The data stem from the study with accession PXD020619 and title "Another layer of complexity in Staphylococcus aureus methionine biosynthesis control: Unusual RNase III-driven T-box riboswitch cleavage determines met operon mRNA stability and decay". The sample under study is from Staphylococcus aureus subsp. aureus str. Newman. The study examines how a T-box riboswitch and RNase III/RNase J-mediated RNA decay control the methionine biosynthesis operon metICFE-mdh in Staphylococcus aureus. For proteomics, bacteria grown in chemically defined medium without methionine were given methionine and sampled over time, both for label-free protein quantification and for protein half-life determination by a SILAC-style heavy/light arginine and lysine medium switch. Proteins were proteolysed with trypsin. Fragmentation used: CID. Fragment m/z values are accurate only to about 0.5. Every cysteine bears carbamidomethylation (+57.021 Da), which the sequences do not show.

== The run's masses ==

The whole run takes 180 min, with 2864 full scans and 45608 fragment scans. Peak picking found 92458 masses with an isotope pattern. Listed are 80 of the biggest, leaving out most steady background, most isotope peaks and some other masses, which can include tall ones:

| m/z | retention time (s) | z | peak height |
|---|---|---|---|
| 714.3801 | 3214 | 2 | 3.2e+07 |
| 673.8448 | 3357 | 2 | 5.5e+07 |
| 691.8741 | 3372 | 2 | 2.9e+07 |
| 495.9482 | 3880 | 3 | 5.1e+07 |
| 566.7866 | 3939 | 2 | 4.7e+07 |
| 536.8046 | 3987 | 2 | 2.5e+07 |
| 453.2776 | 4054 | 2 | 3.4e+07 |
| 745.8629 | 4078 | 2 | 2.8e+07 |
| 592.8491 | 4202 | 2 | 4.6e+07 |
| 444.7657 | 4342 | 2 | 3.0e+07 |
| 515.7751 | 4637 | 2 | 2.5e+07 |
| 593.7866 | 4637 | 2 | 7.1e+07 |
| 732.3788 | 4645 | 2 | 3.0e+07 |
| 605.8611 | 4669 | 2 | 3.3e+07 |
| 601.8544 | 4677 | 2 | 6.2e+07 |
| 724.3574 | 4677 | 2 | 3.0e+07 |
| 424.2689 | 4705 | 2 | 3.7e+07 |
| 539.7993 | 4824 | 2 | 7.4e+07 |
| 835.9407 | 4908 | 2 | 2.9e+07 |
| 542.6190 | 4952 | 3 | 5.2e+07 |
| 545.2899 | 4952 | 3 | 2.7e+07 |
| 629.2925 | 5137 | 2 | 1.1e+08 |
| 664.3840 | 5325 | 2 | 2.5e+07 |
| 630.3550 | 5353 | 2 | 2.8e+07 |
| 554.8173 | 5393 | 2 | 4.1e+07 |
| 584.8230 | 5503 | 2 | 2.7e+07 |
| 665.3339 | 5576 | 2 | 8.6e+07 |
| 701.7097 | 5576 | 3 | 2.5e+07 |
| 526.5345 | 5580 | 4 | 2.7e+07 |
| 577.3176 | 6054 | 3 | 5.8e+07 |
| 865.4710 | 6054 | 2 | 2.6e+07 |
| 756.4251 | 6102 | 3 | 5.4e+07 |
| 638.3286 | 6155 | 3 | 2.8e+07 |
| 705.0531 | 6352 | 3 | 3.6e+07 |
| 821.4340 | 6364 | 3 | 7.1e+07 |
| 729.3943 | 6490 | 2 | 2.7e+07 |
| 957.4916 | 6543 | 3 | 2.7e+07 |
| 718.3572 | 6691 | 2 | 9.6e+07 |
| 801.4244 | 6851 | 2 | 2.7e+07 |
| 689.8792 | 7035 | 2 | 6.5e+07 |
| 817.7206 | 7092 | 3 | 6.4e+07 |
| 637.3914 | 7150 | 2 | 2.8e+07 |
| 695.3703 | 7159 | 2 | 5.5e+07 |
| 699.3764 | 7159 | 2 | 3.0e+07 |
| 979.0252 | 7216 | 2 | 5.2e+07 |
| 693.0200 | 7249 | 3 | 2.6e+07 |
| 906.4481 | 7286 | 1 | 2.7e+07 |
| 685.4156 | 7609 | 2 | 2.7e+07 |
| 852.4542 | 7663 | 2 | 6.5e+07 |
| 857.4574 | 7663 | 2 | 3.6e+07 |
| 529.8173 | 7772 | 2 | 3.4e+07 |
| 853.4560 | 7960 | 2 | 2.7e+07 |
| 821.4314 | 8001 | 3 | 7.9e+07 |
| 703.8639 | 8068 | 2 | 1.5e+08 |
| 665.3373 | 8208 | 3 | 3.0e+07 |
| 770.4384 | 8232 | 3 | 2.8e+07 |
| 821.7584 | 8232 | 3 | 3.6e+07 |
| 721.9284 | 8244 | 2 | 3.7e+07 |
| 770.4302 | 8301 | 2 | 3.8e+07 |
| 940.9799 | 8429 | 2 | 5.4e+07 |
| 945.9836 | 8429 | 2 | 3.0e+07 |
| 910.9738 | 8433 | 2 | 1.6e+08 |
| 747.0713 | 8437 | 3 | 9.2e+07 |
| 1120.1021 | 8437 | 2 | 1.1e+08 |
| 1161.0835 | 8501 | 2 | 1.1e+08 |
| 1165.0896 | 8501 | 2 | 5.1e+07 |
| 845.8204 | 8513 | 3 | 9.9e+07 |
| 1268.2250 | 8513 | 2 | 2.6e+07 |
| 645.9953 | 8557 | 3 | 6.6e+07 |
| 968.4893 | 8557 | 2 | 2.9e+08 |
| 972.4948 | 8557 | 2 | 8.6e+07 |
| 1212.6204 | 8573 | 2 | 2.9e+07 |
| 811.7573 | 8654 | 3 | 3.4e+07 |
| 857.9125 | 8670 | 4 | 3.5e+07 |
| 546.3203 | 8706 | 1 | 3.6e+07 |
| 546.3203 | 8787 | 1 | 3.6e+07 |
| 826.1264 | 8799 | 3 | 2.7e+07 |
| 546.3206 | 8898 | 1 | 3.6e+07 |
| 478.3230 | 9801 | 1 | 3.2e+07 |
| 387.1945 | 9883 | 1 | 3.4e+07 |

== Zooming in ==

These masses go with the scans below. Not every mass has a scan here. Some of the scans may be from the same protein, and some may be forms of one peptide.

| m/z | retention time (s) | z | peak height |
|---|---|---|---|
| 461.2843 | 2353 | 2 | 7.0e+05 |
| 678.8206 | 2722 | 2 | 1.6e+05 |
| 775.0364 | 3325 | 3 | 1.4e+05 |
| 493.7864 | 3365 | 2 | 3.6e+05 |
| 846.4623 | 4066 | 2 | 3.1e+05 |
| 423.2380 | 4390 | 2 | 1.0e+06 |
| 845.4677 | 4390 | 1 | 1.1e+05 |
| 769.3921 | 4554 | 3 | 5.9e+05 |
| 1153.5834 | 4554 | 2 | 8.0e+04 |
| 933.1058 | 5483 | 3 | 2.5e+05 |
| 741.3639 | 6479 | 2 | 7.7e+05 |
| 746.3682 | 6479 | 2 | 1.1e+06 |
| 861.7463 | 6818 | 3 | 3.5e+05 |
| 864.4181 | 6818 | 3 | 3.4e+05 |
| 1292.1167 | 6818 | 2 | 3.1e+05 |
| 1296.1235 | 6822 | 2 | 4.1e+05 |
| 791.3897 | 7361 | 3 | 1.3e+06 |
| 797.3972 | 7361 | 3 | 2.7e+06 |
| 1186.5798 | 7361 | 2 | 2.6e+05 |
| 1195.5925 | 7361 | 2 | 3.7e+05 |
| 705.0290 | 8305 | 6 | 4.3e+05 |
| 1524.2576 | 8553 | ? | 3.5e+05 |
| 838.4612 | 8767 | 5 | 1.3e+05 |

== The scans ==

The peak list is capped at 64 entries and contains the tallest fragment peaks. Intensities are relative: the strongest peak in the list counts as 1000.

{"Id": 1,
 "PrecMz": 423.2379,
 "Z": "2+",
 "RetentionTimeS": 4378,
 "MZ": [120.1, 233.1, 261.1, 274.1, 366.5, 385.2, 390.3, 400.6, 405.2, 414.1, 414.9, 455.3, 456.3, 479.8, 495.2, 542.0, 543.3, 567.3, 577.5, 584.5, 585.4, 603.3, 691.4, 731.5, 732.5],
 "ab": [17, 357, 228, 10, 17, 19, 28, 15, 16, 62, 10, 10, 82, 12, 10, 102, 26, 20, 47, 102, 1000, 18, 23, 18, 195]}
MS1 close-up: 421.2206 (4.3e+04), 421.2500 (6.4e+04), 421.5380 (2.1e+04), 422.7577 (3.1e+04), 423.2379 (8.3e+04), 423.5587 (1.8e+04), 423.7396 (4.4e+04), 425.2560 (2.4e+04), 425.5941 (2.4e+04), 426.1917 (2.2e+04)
First choice: LFEAMVK(+8.01)
How sure: 99%
Alternative assignments: -
Protein: Phosphoribosylformylglycinamidine synthase subunit PurQ (purQ, P65904)
Assignments: 456.3 y4, 585.4 y5, 732.5 y6, 261.1 b2, 390.3 b3, 691.4 b6, 567.3 y5-H2O, 233.1 a2, 414.1 parent-H2O(2+), 120.1 immonium F

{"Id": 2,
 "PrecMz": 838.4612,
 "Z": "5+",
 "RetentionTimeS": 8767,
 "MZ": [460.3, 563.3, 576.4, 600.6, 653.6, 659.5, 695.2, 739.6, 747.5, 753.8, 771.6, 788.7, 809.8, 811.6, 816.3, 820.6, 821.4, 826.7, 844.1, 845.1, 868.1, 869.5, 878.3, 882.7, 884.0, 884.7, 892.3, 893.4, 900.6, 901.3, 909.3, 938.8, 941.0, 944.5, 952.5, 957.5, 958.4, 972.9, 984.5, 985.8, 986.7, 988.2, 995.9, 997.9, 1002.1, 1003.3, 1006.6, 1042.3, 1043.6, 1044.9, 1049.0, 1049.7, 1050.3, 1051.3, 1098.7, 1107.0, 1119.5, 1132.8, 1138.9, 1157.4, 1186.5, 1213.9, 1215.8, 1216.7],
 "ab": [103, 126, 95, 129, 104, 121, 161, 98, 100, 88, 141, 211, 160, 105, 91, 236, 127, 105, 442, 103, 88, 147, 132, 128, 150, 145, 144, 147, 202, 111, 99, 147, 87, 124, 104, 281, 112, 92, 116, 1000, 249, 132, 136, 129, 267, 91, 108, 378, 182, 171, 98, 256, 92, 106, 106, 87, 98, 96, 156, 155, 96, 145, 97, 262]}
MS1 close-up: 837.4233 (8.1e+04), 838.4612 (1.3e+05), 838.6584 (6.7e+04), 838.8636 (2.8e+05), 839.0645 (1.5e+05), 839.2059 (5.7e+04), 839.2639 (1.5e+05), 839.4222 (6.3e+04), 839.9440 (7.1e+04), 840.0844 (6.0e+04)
First choice: LAAEGK(+8.01)PVLGVCNGFQILTEIGLLPGALLHNDSHLFISR(+10.01)
How sure: 90%
Alternative assignments: -
Protein: a variant or close relative of Phosphoribosylformylglycinamidine synthase subunit PurQ (purQ, P65904)
Assignments: 869.5 y7, 984.5 y8, 1098.7 y9, 844.1 y15(2+), 985.8 y18(2+), 1042.3 y19(2+), 1157.4 y21(2+), 1213.9 y22(2+), 944.5 b10, 1043.6 b11, 659.5 b13(2+), 1138.9 b22(2+)

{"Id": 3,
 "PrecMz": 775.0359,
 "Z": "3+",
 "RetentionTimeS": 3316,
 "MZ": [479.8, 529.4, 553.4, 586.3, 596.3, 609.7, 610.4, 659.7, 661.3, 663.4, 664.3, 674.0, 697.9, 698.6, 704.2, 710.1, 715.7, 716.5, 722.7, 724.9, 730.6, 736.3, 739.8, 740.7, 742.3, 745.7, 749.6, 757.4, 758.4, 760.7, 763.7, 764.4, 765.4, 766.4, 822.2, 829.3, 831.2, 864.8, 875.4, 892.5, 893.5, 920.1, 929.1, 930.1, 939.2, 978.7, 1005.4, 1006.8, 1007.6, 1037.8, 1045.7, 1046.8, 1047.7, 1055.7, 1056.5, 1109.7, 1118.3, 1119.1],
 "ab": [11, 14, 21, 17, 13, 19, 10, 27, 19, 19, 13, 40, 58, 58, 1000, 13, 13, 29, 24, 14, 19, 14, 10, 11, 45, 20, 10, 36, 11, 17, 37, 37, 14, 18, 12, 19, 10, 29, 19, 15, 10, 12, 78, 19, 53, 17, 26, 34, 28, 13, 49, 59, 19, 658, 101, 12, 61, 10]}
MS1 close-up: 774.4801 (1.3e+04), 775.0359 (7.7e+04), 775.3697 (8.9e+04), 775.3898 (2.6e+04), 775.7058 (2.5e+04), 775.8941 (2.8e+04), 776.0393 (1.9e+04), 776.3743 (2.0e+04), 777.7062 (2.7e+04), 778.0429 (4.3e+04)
First choice: VNPGVEAHTHEFIQTGQEDSK
How sure: 99%
Alternative assignments: -
Protein: Diaminopimelate decarboxylase (lysA, A0A0H3KCP4)
Assignments: 764.4 y7, 1005.4 y9, 929.1 y16(2+), 1055.7 y19(2+), 704.2 y19(3+), 659.7 b12(2+), 716.5 b13(2+), 1045.7 b19(2+), 765.4 y7 M+1

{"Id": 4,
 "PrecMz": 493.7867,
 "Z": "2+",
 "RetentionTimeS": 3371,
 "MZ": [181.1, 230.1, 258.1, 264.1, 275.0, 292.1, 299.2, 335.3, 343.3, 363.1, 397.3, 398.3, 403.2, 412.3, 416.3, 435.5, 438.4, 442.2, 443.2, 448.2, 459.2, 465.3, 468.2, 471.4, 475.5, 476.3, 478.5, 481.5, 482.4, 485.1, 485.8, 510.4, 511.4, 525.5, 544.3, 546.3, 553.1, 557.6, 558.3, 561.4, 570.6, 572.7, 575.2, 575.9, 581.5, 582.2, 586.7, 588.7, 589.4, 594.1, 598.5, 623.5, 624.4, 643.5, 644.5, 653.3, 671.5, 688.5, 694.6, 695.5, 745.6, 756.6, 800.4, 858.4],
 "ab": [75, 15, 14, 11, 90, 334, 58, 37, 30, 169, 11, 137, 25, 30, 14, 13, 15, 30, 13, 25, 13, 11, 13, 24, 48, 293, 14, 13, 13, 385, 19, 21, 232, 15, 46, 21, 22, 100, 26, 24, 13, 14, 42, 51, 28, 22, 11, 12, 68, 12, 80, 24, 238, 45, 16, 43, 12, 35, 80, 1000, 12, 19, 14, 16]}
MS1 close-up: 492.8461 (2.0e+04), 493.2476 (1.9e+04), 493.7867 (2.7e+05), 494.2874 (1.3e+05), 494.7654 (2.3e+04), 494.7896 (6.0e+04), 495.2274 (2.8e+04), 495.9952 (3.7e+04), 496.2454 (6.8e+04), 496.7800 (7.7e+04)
First choice: YQALLVNR(+10.01)
How sure: 99%
Alternative assignments: -
Protein: Diaminopimelate decarboxylase (lysA, A0A0H3KCP4)
Assignments: 299.2 y2, 398.3 y3, 511.4 y4, 624.4 y5, 695.5 y6, 412.3 y7(2+), 292.1 b2, 363.1 b3, 476.3 b4, 589.4 b5, 688.5 b6, 275.0 b2-NH3, 335.3 a3, 448.2 a4, 561.4 a5, 485.1 parent-H2O(2+)

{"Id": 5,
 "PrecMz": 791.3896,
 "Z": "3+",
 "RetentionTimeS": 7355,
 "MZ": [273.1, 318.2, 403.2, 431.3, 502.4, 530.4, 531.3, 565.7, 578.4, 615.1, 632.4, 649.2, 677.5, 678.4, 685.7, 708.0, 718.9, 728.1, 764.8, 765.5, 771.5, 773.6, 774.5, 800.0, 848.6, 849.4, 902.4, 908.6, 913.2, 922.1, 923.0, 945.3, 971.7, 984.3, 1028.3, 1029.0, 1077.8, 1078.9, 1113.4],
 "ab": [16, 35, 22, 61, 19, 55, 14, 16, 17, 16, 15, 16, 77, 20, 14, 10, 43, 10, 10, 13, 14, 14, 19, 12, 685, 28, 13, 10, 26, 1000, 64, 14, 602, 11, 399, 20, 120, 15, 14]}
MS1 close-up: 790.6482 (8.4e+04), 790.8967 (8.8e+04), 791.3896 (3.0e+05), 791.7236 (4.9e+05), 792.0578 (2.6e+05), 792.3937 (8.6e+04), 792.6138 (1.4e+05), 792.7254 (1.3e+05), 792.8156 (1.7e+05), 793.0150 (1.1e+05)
First choice: FAVLVFPGSNCDRDMFNAAIK
How sure: 90%
Alternative assignments: -
Protein: Phosphoribosylformylglycinamidine synthase subunit PurQ (purQ, P65904)
Assignments: 848.6 y15(2+), 922.1 y16(2+), 971.7 y17(2+), 1028.3 y18(2+), 1077.8 y19(2+), 318.2 b3, 431.3 b4, 530.4 b5, 677.5 b6, 403.2 a4, 531.3 b5 M+1, 678.4 b6 M+1

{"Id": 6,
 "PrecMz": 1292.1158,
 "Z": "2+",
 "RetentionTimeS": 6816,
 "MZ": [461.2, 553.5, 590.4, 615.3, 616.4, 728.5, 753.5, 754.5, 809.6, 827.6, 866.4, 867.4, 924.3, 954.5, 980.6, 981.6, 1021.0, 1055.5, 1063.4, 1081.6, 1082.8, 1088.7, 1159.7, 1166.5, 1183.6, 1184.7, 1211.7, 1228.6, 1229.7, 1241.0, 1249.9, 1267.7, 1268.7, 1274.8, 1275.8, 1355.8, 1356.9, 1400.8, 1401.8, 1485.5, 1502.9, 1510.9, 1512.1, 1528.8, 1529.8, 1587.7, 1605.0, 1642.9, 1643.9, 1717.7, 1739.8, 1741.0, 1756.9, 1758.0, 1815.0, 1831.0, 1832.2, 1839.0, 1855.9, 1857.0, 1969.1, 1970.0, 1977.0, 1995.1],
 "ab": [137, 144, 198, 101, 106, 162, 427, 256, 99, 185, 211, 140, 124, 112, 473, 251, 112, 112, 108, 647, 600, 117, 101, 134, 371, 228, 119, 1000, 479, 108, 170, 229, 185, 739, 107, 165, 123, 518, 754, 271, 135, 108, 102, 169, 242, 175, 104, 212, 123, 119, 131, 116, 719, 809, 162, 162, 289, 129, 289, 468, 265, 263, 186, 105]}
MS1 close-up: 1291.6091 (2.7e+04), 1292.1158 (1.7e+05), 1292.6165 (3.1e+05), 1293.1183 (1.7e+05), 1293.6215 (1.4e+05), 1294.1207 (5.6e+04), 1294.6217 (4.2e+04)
First choice: NEELEIVNNQTAFTNLYEQGEK
How sure: 99%
Alternative assignments: -
Protein: Phosphoribosylformylglycinamidine synthase subunit PurQ (purQ, P65904)
Assignments: 590.4 y5, 753.5 y6, 866.4 y7, 980.6 y8, 1081.6 y9, 1228.6 y10, 1400.8 y12, 1528.8 y13, 1642.9 y14, 1756.9 y15, 1855.9 y16, 1969.1 y17, 615.3 b5, 728.5 b6, 827.6 b7, 1055.5 b9, 1183.6 b10, 1355.8 b12, 1502.9 b13, 1831.0 b16, 1211.7 y10-NH3, 1510.9 y13-H2O, 1839.0 y16-NH3, 1166.5 b10-NH3, 1267.7 b11-NH3, 1977.0 b17-NH3, 754.5 y6 M+1, 867.4 y7 M+1, 981.6 y8 M+1, 1184.7 b10 M+1, 1229.7 y10 M+1, 1268.7 b11-NH3 M+1, 1356.9 b12 M+1, 1643.9 y14 M+1, 1758.0 y15 M+1, 1970.0 y17 M+1

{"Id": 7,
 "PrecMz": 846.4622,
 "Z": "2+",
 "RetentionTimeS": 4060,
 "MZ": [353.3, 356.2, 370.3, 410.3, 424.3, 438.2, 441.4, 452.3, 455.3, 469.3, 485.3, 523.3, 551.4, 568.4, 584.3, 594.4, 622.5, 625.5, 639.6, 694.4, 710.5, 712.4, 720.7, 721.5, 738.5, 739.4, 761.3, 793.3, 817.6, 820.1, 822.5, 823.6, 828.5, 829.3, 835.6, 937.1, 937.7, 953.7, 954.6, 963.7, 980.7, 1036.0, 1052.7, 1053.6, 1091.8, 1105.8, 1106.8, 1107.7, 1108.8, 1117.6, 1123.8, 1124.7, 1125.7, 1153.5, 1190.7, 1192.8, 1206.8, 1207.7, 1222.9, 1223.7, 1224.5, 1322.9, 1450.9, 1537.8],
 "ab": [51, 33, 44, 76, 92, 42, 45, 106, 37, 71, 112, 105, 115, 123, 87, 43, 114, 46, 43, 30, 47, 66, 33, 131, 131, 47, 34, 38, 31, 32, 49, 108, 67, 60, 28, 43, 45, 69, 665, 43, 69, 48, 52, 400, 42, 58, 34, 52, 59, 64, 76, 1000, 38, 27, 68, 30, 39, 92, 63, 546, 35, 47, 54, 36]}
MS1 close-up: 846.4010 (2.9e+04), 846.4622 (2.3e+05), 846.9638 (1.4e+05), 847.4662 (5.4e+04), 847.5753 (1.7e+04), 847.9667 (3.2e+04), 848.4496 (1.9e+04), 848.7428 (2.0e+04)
First choice: LGANIVAVNQQVDQSK(+8.01)
How sure: 99%
Alternative assignments: -
Protein: Iron compound ABC transporter, iron compound-binding protein (NWMN_2185, A0A0H3KA04)
Assignments: 370.3 y3, 485.3 y4, 584.3 y5, 712.4 y6, 954.6 y8, 1053.6 y9, 1124.7 y10, 1223.7 y11, 356.2 b4, 469.3 b5, 568.4 b6, 639.6 b7, 738.5 b8, 980.7 b10, 1207.7 b12, 1322.9 b13, 1537.8 b15, 353.3 y3-NH3, 694.4 y6-H2O, 822.5 y7-H2O, 823.6 y7-NH3, 1107.7 y10-NH3, 452.3 b5-NH3, 551.4 b6-NH3, 622.5 b7-NH3, 721.5 b8-NH3, 835.6 b9-NH3, 963.7 b10-NH3, 1091.8 b11-NH3, 1190.7 b12-NH3, 441.4 a5, 710.5 a8, 739.4 b8 M+1, 1125.7 y10 M+1

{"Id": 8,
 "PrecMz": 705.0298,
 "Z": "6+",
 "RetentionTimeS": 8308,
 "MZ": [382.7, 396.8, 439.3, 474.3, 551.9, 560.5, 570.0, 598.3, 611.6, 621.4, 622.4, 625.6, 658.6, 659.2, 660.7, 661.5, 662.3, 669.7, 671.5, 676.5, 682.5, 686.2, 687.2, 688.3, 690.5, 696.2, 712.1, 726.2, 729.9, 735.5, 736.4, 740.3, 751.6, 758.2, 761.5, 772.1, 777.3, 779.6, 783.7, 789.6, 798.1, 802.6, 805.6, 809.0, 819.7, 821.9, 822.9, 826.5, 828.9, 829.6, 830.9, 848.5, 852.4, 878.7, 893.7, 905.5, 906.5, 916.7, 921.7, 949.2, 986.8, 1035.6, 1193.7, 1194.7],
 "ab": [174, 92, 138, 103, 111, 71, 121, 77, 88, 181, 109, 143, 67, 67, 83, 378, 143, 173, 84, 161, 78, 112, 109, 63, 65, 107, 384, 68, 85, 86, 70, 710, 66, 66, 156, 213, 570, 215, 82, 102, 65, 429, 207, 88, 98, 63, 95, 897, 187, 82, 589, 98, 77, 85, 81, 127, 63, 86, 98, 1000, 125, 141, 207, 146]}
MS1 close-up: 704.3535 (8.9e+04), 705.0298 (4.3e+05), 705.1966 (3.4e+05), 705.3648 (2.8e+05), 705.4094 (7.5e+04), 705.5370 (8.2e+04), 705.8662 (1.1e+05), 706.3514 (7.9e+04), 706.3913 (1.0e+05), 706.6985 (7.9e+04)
First choice: SVAINLENTAHYENISNLDITFRTGESNSSVLLFNITK
How sure: 80%
Alternative assignments: -
Protein: SLT orf 488-like protein (SAMEA1531725_00071, A0AAJ4YUI6), if the peptide is right
Assignments: 735.5 y6, 848.5 y7, 474.3 y8(2+), 805.6 y15(2+), 598.3 b6

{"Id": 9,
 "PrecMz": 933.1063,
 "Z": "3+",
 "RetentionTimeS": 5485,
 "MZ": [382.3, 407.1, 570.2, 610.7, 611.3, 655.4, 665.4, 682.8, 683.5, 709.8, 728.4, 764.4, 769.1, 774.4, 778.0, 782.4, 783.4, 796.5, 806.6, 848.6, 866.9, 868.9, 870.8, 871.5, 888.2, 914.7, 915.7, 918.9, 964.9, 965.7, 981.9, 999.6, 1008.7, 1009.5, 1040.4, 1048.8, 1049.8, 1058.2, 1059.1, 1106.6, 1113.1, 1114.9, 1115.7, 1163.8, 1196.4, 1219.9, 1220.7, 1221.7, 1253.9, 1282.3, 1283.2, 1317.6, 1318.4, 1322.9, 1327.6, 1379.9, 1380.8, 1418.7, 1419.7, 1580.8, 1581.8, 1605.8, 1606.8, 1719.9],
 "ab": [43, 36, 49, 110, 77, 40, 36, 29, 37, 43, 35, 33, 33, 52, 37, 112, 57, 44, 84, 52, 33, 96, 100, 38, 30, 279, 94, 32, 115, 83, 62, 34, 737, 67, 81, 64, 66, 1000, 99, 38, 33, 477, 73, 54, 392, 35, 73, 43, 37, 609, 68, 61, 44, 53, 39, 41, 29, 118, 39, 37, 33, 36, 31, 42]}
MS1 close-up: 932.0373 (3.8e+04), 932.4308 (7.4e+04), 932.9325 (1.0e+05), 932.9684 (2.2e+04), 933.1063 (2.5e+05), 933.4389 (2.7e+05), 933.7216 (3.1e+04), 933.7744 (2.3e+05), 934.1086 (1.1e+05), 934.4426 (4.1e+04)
First choice: YAGDYIVSTSEGK(+8.01)PTPGYESTNMWK(+8.01)
How sure: 99%
Alternative assignments: -
Protein: Iron compound ABC transporter, iron compound-binding protein (NWMN_2185, A0A0H3KA04)
Assignments: 774.4 y6, 1220.7 y10, 610.7 y10(2+), 1418.7 y12, 709.8 y12(2+), 778.0 y13(2+), 806.6 y14(2+), 870.8 y15(2+), 914.7 y16(2+), 964.9 y17(2+), 1008.7 y18(2+), 1058.2 y19(2+), 1114.9 y20(2+), 1196.4 y21(2+), 1253.9 y22(2+), 1282.3 y23(2+), 1317.6 y24(2+), 407.1 b4, 570.2 b5, 683.5 b6, 782.4 b7, 1379.9 b13, 1163.8 b22(2+), 665.4 b6-H2O, 764.4 b7-H2O, 655.4 a6, 783.4 b7 M+1, 1221.7 y10 M+1, 1380.8 b13 M+1, 1419.7 y12 M+1

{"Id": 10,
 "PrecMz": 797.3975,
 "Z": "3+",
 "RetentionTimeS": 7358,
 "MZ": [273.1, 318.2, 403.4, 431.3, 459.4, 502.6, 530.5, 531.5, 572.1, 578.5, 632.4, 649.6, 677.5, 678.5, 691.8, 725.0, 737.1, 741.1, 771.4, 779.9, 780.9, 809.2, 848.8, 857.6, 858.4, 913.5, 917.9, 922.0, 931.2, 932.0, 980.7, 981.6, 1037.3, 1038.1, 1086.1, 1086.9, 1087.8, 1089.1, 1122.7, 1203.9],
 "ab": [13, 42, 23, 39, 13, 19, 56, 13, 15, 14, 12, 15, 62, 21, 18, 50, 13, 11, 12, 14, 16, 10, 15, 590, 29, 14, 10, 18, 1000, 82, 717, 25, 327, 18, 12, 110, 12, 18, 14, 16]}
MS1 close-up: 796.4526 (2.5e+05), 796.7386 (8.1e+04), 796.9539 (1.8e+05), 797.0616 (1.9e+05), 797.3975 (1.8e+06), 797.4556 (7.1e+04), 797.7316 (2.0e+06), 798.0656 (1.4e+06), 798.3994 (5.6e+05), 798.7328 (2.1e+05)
Relative to scan 5, the neutral mass is about 18.02 Da heavier. Shared peaks include that scan's b3, b4, b5 and b6. Shifted by that mass, divided by the ion's charge: scan 5's y15(2+) to 857.6, y16(2+) to 931.2, y17(2+) to 980.7, y18(2+) to 1037.3, y19(2+) to 1086.9.
First choice: FAVLVFPGSNCDR(+10.01)DMFNAAIK(+8.01)
How sure: 90%
Alternative assignments: -
Protein: Phosphoribosylformylglycinamidine synthase subunit PurQ (purQ, P65904)
Assignments: 857.6 y15(2+), 931.2 y16(2+), 980.7 y17(2+), 1037.3 y18(2+), 1086.9 y19(2+), 725.0 y19(3+), 318.2 b3, 431.3 b4, 530.5 b5, 677.5 b6, 403.4 a4, 531.5 b5 M+1, 678.5 b6 M+1

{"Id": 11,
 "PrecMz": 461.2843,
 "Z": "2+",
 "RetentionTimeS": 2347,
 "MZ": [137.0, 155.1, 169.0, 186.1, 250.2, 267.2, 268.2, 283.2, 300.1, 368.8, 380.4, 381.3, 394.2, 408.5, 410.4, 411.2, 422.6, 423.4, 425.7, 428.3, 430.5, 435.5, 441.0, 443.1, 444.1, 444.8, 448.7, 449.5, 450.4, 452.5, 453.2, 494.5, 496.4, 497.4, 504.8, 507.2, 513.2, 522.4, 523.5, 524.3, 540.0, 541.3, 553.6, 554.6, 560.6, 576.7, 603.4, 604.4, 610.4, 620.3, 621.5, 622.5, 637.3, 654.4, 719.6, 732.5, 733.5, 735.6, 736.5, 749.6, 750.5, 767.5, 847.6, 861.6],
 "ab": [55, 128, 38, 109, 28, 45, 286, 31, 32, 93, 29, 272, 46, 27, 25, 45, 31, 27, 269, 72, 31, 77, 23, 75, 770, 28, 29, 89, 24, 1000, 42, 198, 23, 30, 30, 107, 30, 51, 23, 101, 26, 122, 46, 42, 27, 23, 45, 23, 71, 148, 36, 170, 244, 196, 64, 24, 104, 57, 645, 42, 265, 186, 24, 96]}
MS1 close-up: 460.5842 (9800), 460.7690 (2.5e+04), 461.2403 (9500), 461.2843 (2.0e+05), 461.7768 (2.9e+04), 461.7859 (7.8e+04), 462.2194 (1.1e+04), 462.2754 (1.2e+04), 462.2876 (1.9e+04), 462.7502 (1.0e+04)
First choice: ANNQIILK(+8.01)
How sure: 99%
Alternative assignments: -
Protein: Phosphoribosylformylglycinamidine synthase subunit PurQ (purQ, P65904)
Assignments: 155.1 y1, 268.2 y2, 381.3 y3, 494.5 y4, 622.5 y5, 736.5 y6, 368.8 y6(2+), 425.7 y7(2+), 186.1 b2, 300.1 b3, 428.3 b4, 541.3 b5, 654.4 b6, 767.5 b7, 250.2 y2-H2O, 283.2 b3-NH3, 411.2 b4-NH3, 524.3 b5-NH3, 750.5 b7-NH3, 452.5 parent-H2O(2+)

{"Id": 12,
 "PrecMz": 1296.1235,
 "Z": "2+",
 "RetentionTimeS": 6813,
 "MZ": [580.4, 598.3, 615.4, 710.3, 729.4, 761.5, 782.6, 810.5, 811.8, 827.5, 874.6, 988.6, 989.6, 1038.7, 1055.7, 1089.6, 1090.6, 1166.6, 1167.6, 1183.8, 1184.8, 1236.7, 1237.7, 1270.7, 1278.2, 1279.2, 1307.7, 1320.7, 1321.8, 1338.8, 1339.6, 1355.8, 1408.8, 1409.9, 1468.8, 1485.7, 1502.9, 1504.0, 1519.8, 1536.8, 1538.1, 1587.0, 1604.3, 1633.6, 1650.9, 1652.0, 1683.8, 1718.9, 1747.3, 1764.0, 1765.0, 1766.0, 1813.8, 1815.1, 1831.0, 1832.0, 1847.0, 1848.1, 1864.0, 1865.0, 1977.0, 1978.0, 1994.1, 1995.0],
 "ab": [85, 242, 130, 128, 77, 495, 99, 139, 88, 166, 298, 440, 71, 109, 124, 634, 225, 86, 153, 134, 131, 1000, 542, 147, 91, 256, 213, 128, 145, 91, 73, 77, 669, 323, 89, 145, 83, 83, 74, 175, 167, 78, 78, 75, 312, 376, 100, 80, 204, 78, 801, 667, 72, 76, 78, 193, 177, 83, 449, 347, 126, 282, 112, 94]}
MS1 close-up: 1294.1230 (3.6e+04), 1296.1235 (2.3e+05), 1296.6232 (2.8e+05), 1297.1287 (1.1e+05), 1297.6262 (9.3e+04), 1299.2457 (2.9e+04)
Compared with scan 6, this peptide measures about 8.02 Da heavier. Recurring here: scan 6's b5, b7, b9, b10, b12, b13 and b16. Shifted by that mass: scan 6's y6 to 761.5, y7 to 874.6, y8 to 988.6, y9 to 1089.6, y10 to 1236.7.
First choice: NEELEIVNNQTAFTNLYEQGEK(+8.01)
How sure: 99%
Alternative assignments: -
Protein: Phosphoribosylformylglycinamidine synthase subunit PurQ (purQ, P65904)
Assignments: 761.5 y6, 874.6 y7, 988.6 y8, 1089.6 y9, 1236.7 y10, 1307.7 y11, 1408.8 y12, 1536.8 y13, 1650.9 y14, 1765.0 y15, 1864.0 y16, 1977.0 y17, 615.4 b5, 827.5 b7, 1055.7 b9, 1183.8 b10, 1355.8 b12, 1502.9 b13, 1831.0 b16, 1994.1 b17, 580.4 y5-H2O, 1519.8 y13-NH3, 1847.0 y16-NH3, 710.3 b6-H2O, 810.5 b7-NH3, 1038.7 b9-NH3, 1166.6 b10-NH3, 1338.8 b12-NH3, 1485.7 b13-NH3, 1587.0 b14-NH3, 1813.8 b16-NH3, 598.3 b5-NH3 or y5, 989.6 y8 M+1, 1090.6 y9 M+1, 1237.7 y10 M+1, 1339.6 b12-NH3 M+1, 1409.9 y12 M+1, 1504.0 b13 M+1, 1652.0 y14 M+1, 1766.0 y15 M+1, 1848.1 y16-NH3 M+1, 1865.0 y16 M+1, 1995.0 b17 M+1

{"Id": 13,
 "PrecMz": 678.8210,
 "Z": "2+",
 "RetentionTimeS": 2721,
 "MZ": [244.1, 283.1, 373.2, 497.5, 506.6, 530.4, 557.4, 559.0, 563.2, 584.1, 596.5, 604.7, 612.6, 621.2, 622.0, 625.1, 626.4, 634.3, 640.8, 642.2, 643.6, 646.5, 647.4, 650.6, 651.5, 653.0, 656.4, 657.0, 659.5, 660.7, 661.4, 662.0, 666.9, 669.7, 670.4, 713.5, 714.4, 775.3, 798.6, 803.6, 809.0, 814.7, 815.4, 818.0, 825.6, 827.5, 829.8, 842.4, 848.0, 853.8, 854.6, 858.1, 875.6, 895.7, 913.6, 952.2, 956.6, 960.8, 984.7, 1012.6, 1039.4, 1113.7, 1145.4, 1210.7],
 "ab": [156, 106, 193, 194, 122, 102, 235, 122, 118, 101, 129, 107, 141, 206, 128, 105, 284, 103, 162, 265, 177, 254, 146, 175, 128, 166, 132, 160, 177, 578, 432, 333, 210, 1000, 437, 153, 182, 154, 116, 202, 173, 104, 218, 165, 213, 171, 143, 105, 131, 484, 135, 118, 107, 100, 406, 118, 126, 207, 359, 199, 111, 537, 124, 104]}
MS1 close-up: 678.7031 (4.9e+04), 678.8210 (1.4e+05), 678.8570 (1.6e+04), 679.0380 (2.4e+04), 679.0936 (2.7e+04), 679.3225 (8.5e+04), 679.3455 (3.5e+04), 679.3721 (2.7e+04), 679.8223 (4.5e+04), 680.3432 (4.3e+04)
First choice: NEEADDSVTIAGK(+8.01)
How sure: 99%
Alternative assignments: -
Protein: Diaminopimelate decarboxylase (lysA, A0A0H3KCP4)
Assignments: 283.1 y3, 497.5 y5, 596.5 y6, 798.6 y8, 913.6 y9, 984.7 y10, 1113.7 y11, 557.4 y11(2+), 244.1 b2, 373.2 b3, 656.4 b6-H2O, 842.4 b8-H2O, 669.7 parent-H2O(2+)

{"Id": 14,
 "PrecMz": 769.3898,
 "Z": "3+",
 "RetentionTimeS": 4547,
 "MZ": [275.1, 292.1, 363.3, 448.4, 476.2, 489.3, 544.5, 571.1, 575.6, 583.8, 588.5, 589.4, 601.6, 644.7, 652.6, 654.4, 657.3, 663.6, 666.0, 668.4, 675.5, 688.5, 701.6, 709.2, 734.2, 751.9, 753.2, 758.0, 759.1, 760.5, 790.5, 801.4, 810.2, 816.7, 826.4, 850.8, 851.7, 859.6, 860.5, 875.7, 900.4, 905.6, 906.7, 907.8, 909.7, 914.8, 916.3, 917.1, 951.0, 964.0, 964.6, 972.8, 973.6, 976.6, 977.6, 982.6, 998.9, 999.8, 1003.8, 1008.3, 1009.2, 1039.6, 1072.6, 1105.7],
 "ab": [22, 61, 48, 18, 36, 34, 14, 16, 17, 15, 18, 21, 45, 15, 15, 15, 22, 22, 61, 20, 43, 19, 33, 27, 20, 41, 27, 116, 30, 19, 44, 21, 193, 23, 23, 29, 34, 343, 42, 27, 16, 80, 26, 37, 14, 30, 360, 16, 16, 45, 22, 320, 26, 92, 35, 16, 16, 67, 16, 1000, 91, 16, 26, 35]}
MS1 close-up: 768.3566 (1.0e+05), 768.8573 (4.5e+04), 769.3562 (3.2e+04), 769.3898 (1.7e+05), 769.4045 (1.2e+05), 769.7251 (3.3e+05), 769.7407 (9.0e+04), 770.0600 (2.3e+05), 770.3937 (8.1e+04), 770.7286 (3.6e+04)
Against scan 4, the neutral mass is about 1319.59 Da heavier. Shared peaks include that scan's b2, b3, b4 and b5.
First choice: YQALLVNRNEEADDSVTIAGK
How sure: 99%
Alternative assignments: -
Protein: Diaminopimelate decarboxylase (lysA, A0A0H3KCP4)
Assignments: 489.3 y5, 675.5 y7, 790.5 y8, 905.6 y9, 976.6 y10, 1105.7 y11, 753.2 y14(2+), 810.2 y15(2+), 859.6 y16(2+), 916.3 y17(2+), 972.8 y18(2+), 1008.3 y19(2+), 292.1 b2, 363.3 b3, 476.2 b4, 589.4 b5, 1072.6 b9, 601.6 b10(2+), 701.6 b12(2+), 816.7 b14(2+), 906.7 y9 M+1, 977.6 y10 M+1

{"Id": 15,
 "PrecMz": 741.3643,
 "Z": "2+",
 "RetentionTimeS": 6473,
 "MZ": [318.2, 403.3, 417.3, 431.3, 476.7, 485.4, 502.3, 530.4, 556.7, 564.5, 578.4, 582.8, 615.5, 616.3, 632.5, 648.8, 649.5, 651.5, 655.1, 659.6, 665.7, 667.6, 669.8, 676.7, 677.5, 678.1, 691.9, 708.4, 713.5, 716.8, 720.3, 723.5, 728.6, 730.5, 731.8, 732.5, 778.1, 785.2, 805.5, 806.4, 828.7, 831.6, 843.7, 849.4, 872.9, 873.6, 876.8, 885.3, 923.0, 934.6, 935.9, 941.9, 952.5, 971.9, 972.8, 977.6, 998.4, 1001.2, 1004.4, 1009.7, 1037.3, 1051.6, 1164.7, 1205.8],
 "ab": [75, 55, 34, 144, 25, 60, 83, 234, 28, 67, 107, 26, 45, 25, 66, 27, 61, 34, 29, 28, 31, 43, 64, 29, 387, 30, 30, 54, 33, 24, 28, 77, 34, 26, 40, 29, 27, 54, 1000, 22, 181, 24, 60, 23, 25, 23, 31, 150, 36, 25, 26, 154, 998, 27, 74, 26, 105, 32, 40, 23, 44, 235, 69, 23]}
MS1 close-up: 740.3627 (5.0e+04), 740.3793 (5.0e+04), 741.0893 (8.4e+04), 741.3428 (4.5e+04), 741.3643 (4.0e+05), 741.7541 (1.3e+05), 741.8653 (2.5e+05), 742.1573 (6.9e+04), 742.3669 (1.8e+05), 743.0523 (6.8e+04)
Against scan 5, the neutral mass is about 890.43 Da lighter. Shared peaks include scan 5's b3, b4, b5 and b6.
First choice: FAVLVFPGSNCDR
How sure: 99%
Alternative assignments: -
Protein: Phosphoribosylformylglycinamidine synthase subunit PurQ (purQ, P65904)
Assignments: 651.5 y5, 708.4 y6, 805.5 y7, 952.5 y8, 1051.6 y9, 318.2 b3, 431.3 b4, 530.4 b5, 677.5 b6, 831.6 b8, 502.3 a5, 649.5 a6, 732.5 parent-H2O(2+), 806.4 y7 M+1

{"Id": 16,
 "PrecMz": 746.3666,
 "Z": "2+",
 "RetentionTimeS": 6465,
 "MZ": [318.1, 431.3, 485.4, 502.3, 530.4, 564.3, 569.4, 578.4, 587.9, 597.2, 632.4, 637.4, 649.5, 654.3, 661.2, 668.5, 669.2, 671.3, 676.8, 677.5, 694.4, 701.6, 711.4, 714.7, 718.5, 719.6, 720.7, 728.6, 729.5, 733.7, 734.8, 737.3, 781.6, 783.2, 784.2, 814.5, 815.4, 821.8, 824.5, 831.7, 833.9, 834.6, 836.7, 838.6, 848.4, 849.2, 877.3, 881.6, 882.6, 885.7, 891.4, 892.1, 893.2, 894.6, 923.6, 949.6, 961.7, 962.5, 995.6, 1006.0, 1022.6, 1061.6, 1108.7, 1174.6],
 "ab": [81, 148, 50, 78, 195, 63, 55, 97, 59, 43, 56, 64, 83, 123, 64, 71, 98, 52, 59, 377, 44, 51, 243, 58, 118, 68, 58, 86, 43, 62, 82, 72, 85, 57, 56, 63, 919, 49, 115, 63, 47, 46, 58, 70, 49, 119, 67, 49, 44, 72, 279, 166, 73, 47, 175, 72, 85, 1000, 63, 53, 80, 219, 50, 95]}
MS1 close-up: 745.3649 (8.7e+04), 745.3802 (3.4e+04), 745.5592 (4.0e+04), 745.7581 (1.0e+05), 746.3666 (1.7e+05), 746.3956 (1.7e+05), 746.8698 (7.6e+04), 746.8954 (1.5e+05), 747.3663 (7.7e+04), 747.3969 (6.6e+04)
Compared with scan 15, this peptide measures about 10.00 Da heavier. The peaks in common include scan 15's b4, b5, b6 and b8. Shifted by that mass: scan 15's y6 to 718.5, y7 to 815.4, y8 to 962.5, y9 to 1061.6.
First choice: FAVLVFPGSNCDR(+10.01)
How sure: 99%
Alternative assignments: -
Protein: Phosphoribosylformylglycinamidine synthase subunit PurQ (purQ, P65904)
Assignments: 718.5 y6, 815.4 y7, 962.5 y8, 1061.6 y9, 1174.6 y10, 587.9 y10(2+), 637.4 y11(2+), 431.3 b4, 530.4 b5, 677.5 b6, 831.7 b8, 502.3 a5, 649.5 a6, 719.6 y6 M+1

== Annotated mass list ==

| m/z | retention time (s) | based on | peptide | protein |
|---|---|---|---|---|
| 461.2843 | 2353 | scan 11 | ANNQIILK(+8.01) | purQ |
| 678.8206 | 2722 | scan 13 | NEEADDSVTIAGK(+8.01) | lysA |
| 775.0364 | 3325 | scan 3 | VNPGVEAHTHEFIQTGQEDSK | lysA |
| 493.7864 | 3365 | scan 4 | YQALLVNR(+10.01) | lysA |
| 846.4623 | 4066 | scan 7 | LGANIVAVNQQVDQSK(+8.01) | Iron compound ABC transporter, iron compound-binding protein (A0A0H3KA04) |
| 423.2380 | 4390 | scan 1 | LFEAMVK(+8.01) | purQ |
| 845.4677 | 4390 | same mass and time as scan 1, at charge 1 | LFEAMVK(+8.01) | purQ |
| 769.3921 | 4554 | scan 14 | YQALLVNRNEEADDSVTIAGK | lysA |
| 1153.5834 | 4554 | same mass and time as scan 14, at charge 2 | YQALLVNRNEEADDSVTIAGK | lysA |
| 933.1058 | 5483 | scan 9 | YAGDYIVSTSEGK(+8.01)PTPGYESTNMWK(+8.01) | Iron compound ABC transporter, iron compound-binding protein (A0A0H3KA04) |
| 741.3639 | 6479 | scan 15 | FAVLVFPGSNCDR | purQ |
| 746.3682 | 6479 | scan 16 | FAVLVFPGSNCDR(+10.01) | purQ |
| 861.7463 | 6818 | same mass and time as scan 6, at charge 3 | NEELEIVNNQTAFTNLYEQGEK | purQ |
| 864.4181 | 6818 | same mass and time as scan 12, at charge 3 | NEELEIVNNQTAFTNLYEQGEK(+8.01) | purQ |
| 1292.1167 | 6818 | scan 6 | NEELEIVNNQTAFTNLYEQGEK | purQ |
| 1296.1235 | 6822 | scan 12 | NEELEIVNNQTAFTNLYEQGEK(+8.01) | purQ |
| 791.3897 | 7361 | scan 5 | FAVLVFPGSNCDRDMFNAAIK | purQ |
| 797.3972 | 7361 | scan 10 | FAVLVFPGSNCDR(+10.01)DMFNAAIK(+8.01) | purQ |
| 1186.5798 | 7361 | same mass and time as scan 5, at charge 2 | FAVLVFPGSNCDRDMFNAAIK | purQ |
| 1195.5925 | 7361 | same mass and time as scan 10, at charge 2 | FAVLVFPGSNCDR(+10.01)DMFNAAIK(+8.01) | purQ |
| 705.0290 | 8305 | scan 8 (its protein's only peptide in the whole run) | SVAINLENTAHYENISNLDITFRTGESNSSVLLFNITK (uncertain) | SLT orf 488-like protein (A0AAJ4YUI6), if the peptide is right (rests on one peptide) |
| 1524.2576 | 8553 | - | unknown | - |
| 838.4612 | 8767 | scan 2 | LAAEGK(+8.01)PVLGVCNGFQILTEIGLLPGALLHNDSHLFISR(+10.01) | a variant or close relative of purQ |

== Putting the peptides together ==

- Scans 1, 2, 5, 6, 10, 11, 12, 15 and 16: 6 peptides of Phosphoribosylformylglycinamidine synthase subunit PurQ (purQ, P65904) or of its close relatives.
- Scans 3, 4, 13 and 14: 4 peptides of Diaminopimelate decarboxylase (lysA, A0A0H3KCP4). These scans cover residues 149-169 and 327-347 of its 421 residues.
- Scans 7 and 9: 2 peptides of Iron compound ABC transporter, iron compound-binding protein (NWMN_2185, A0A0H3KA04). These scans cover residues 64-79 and 236-260 of its 302 residues.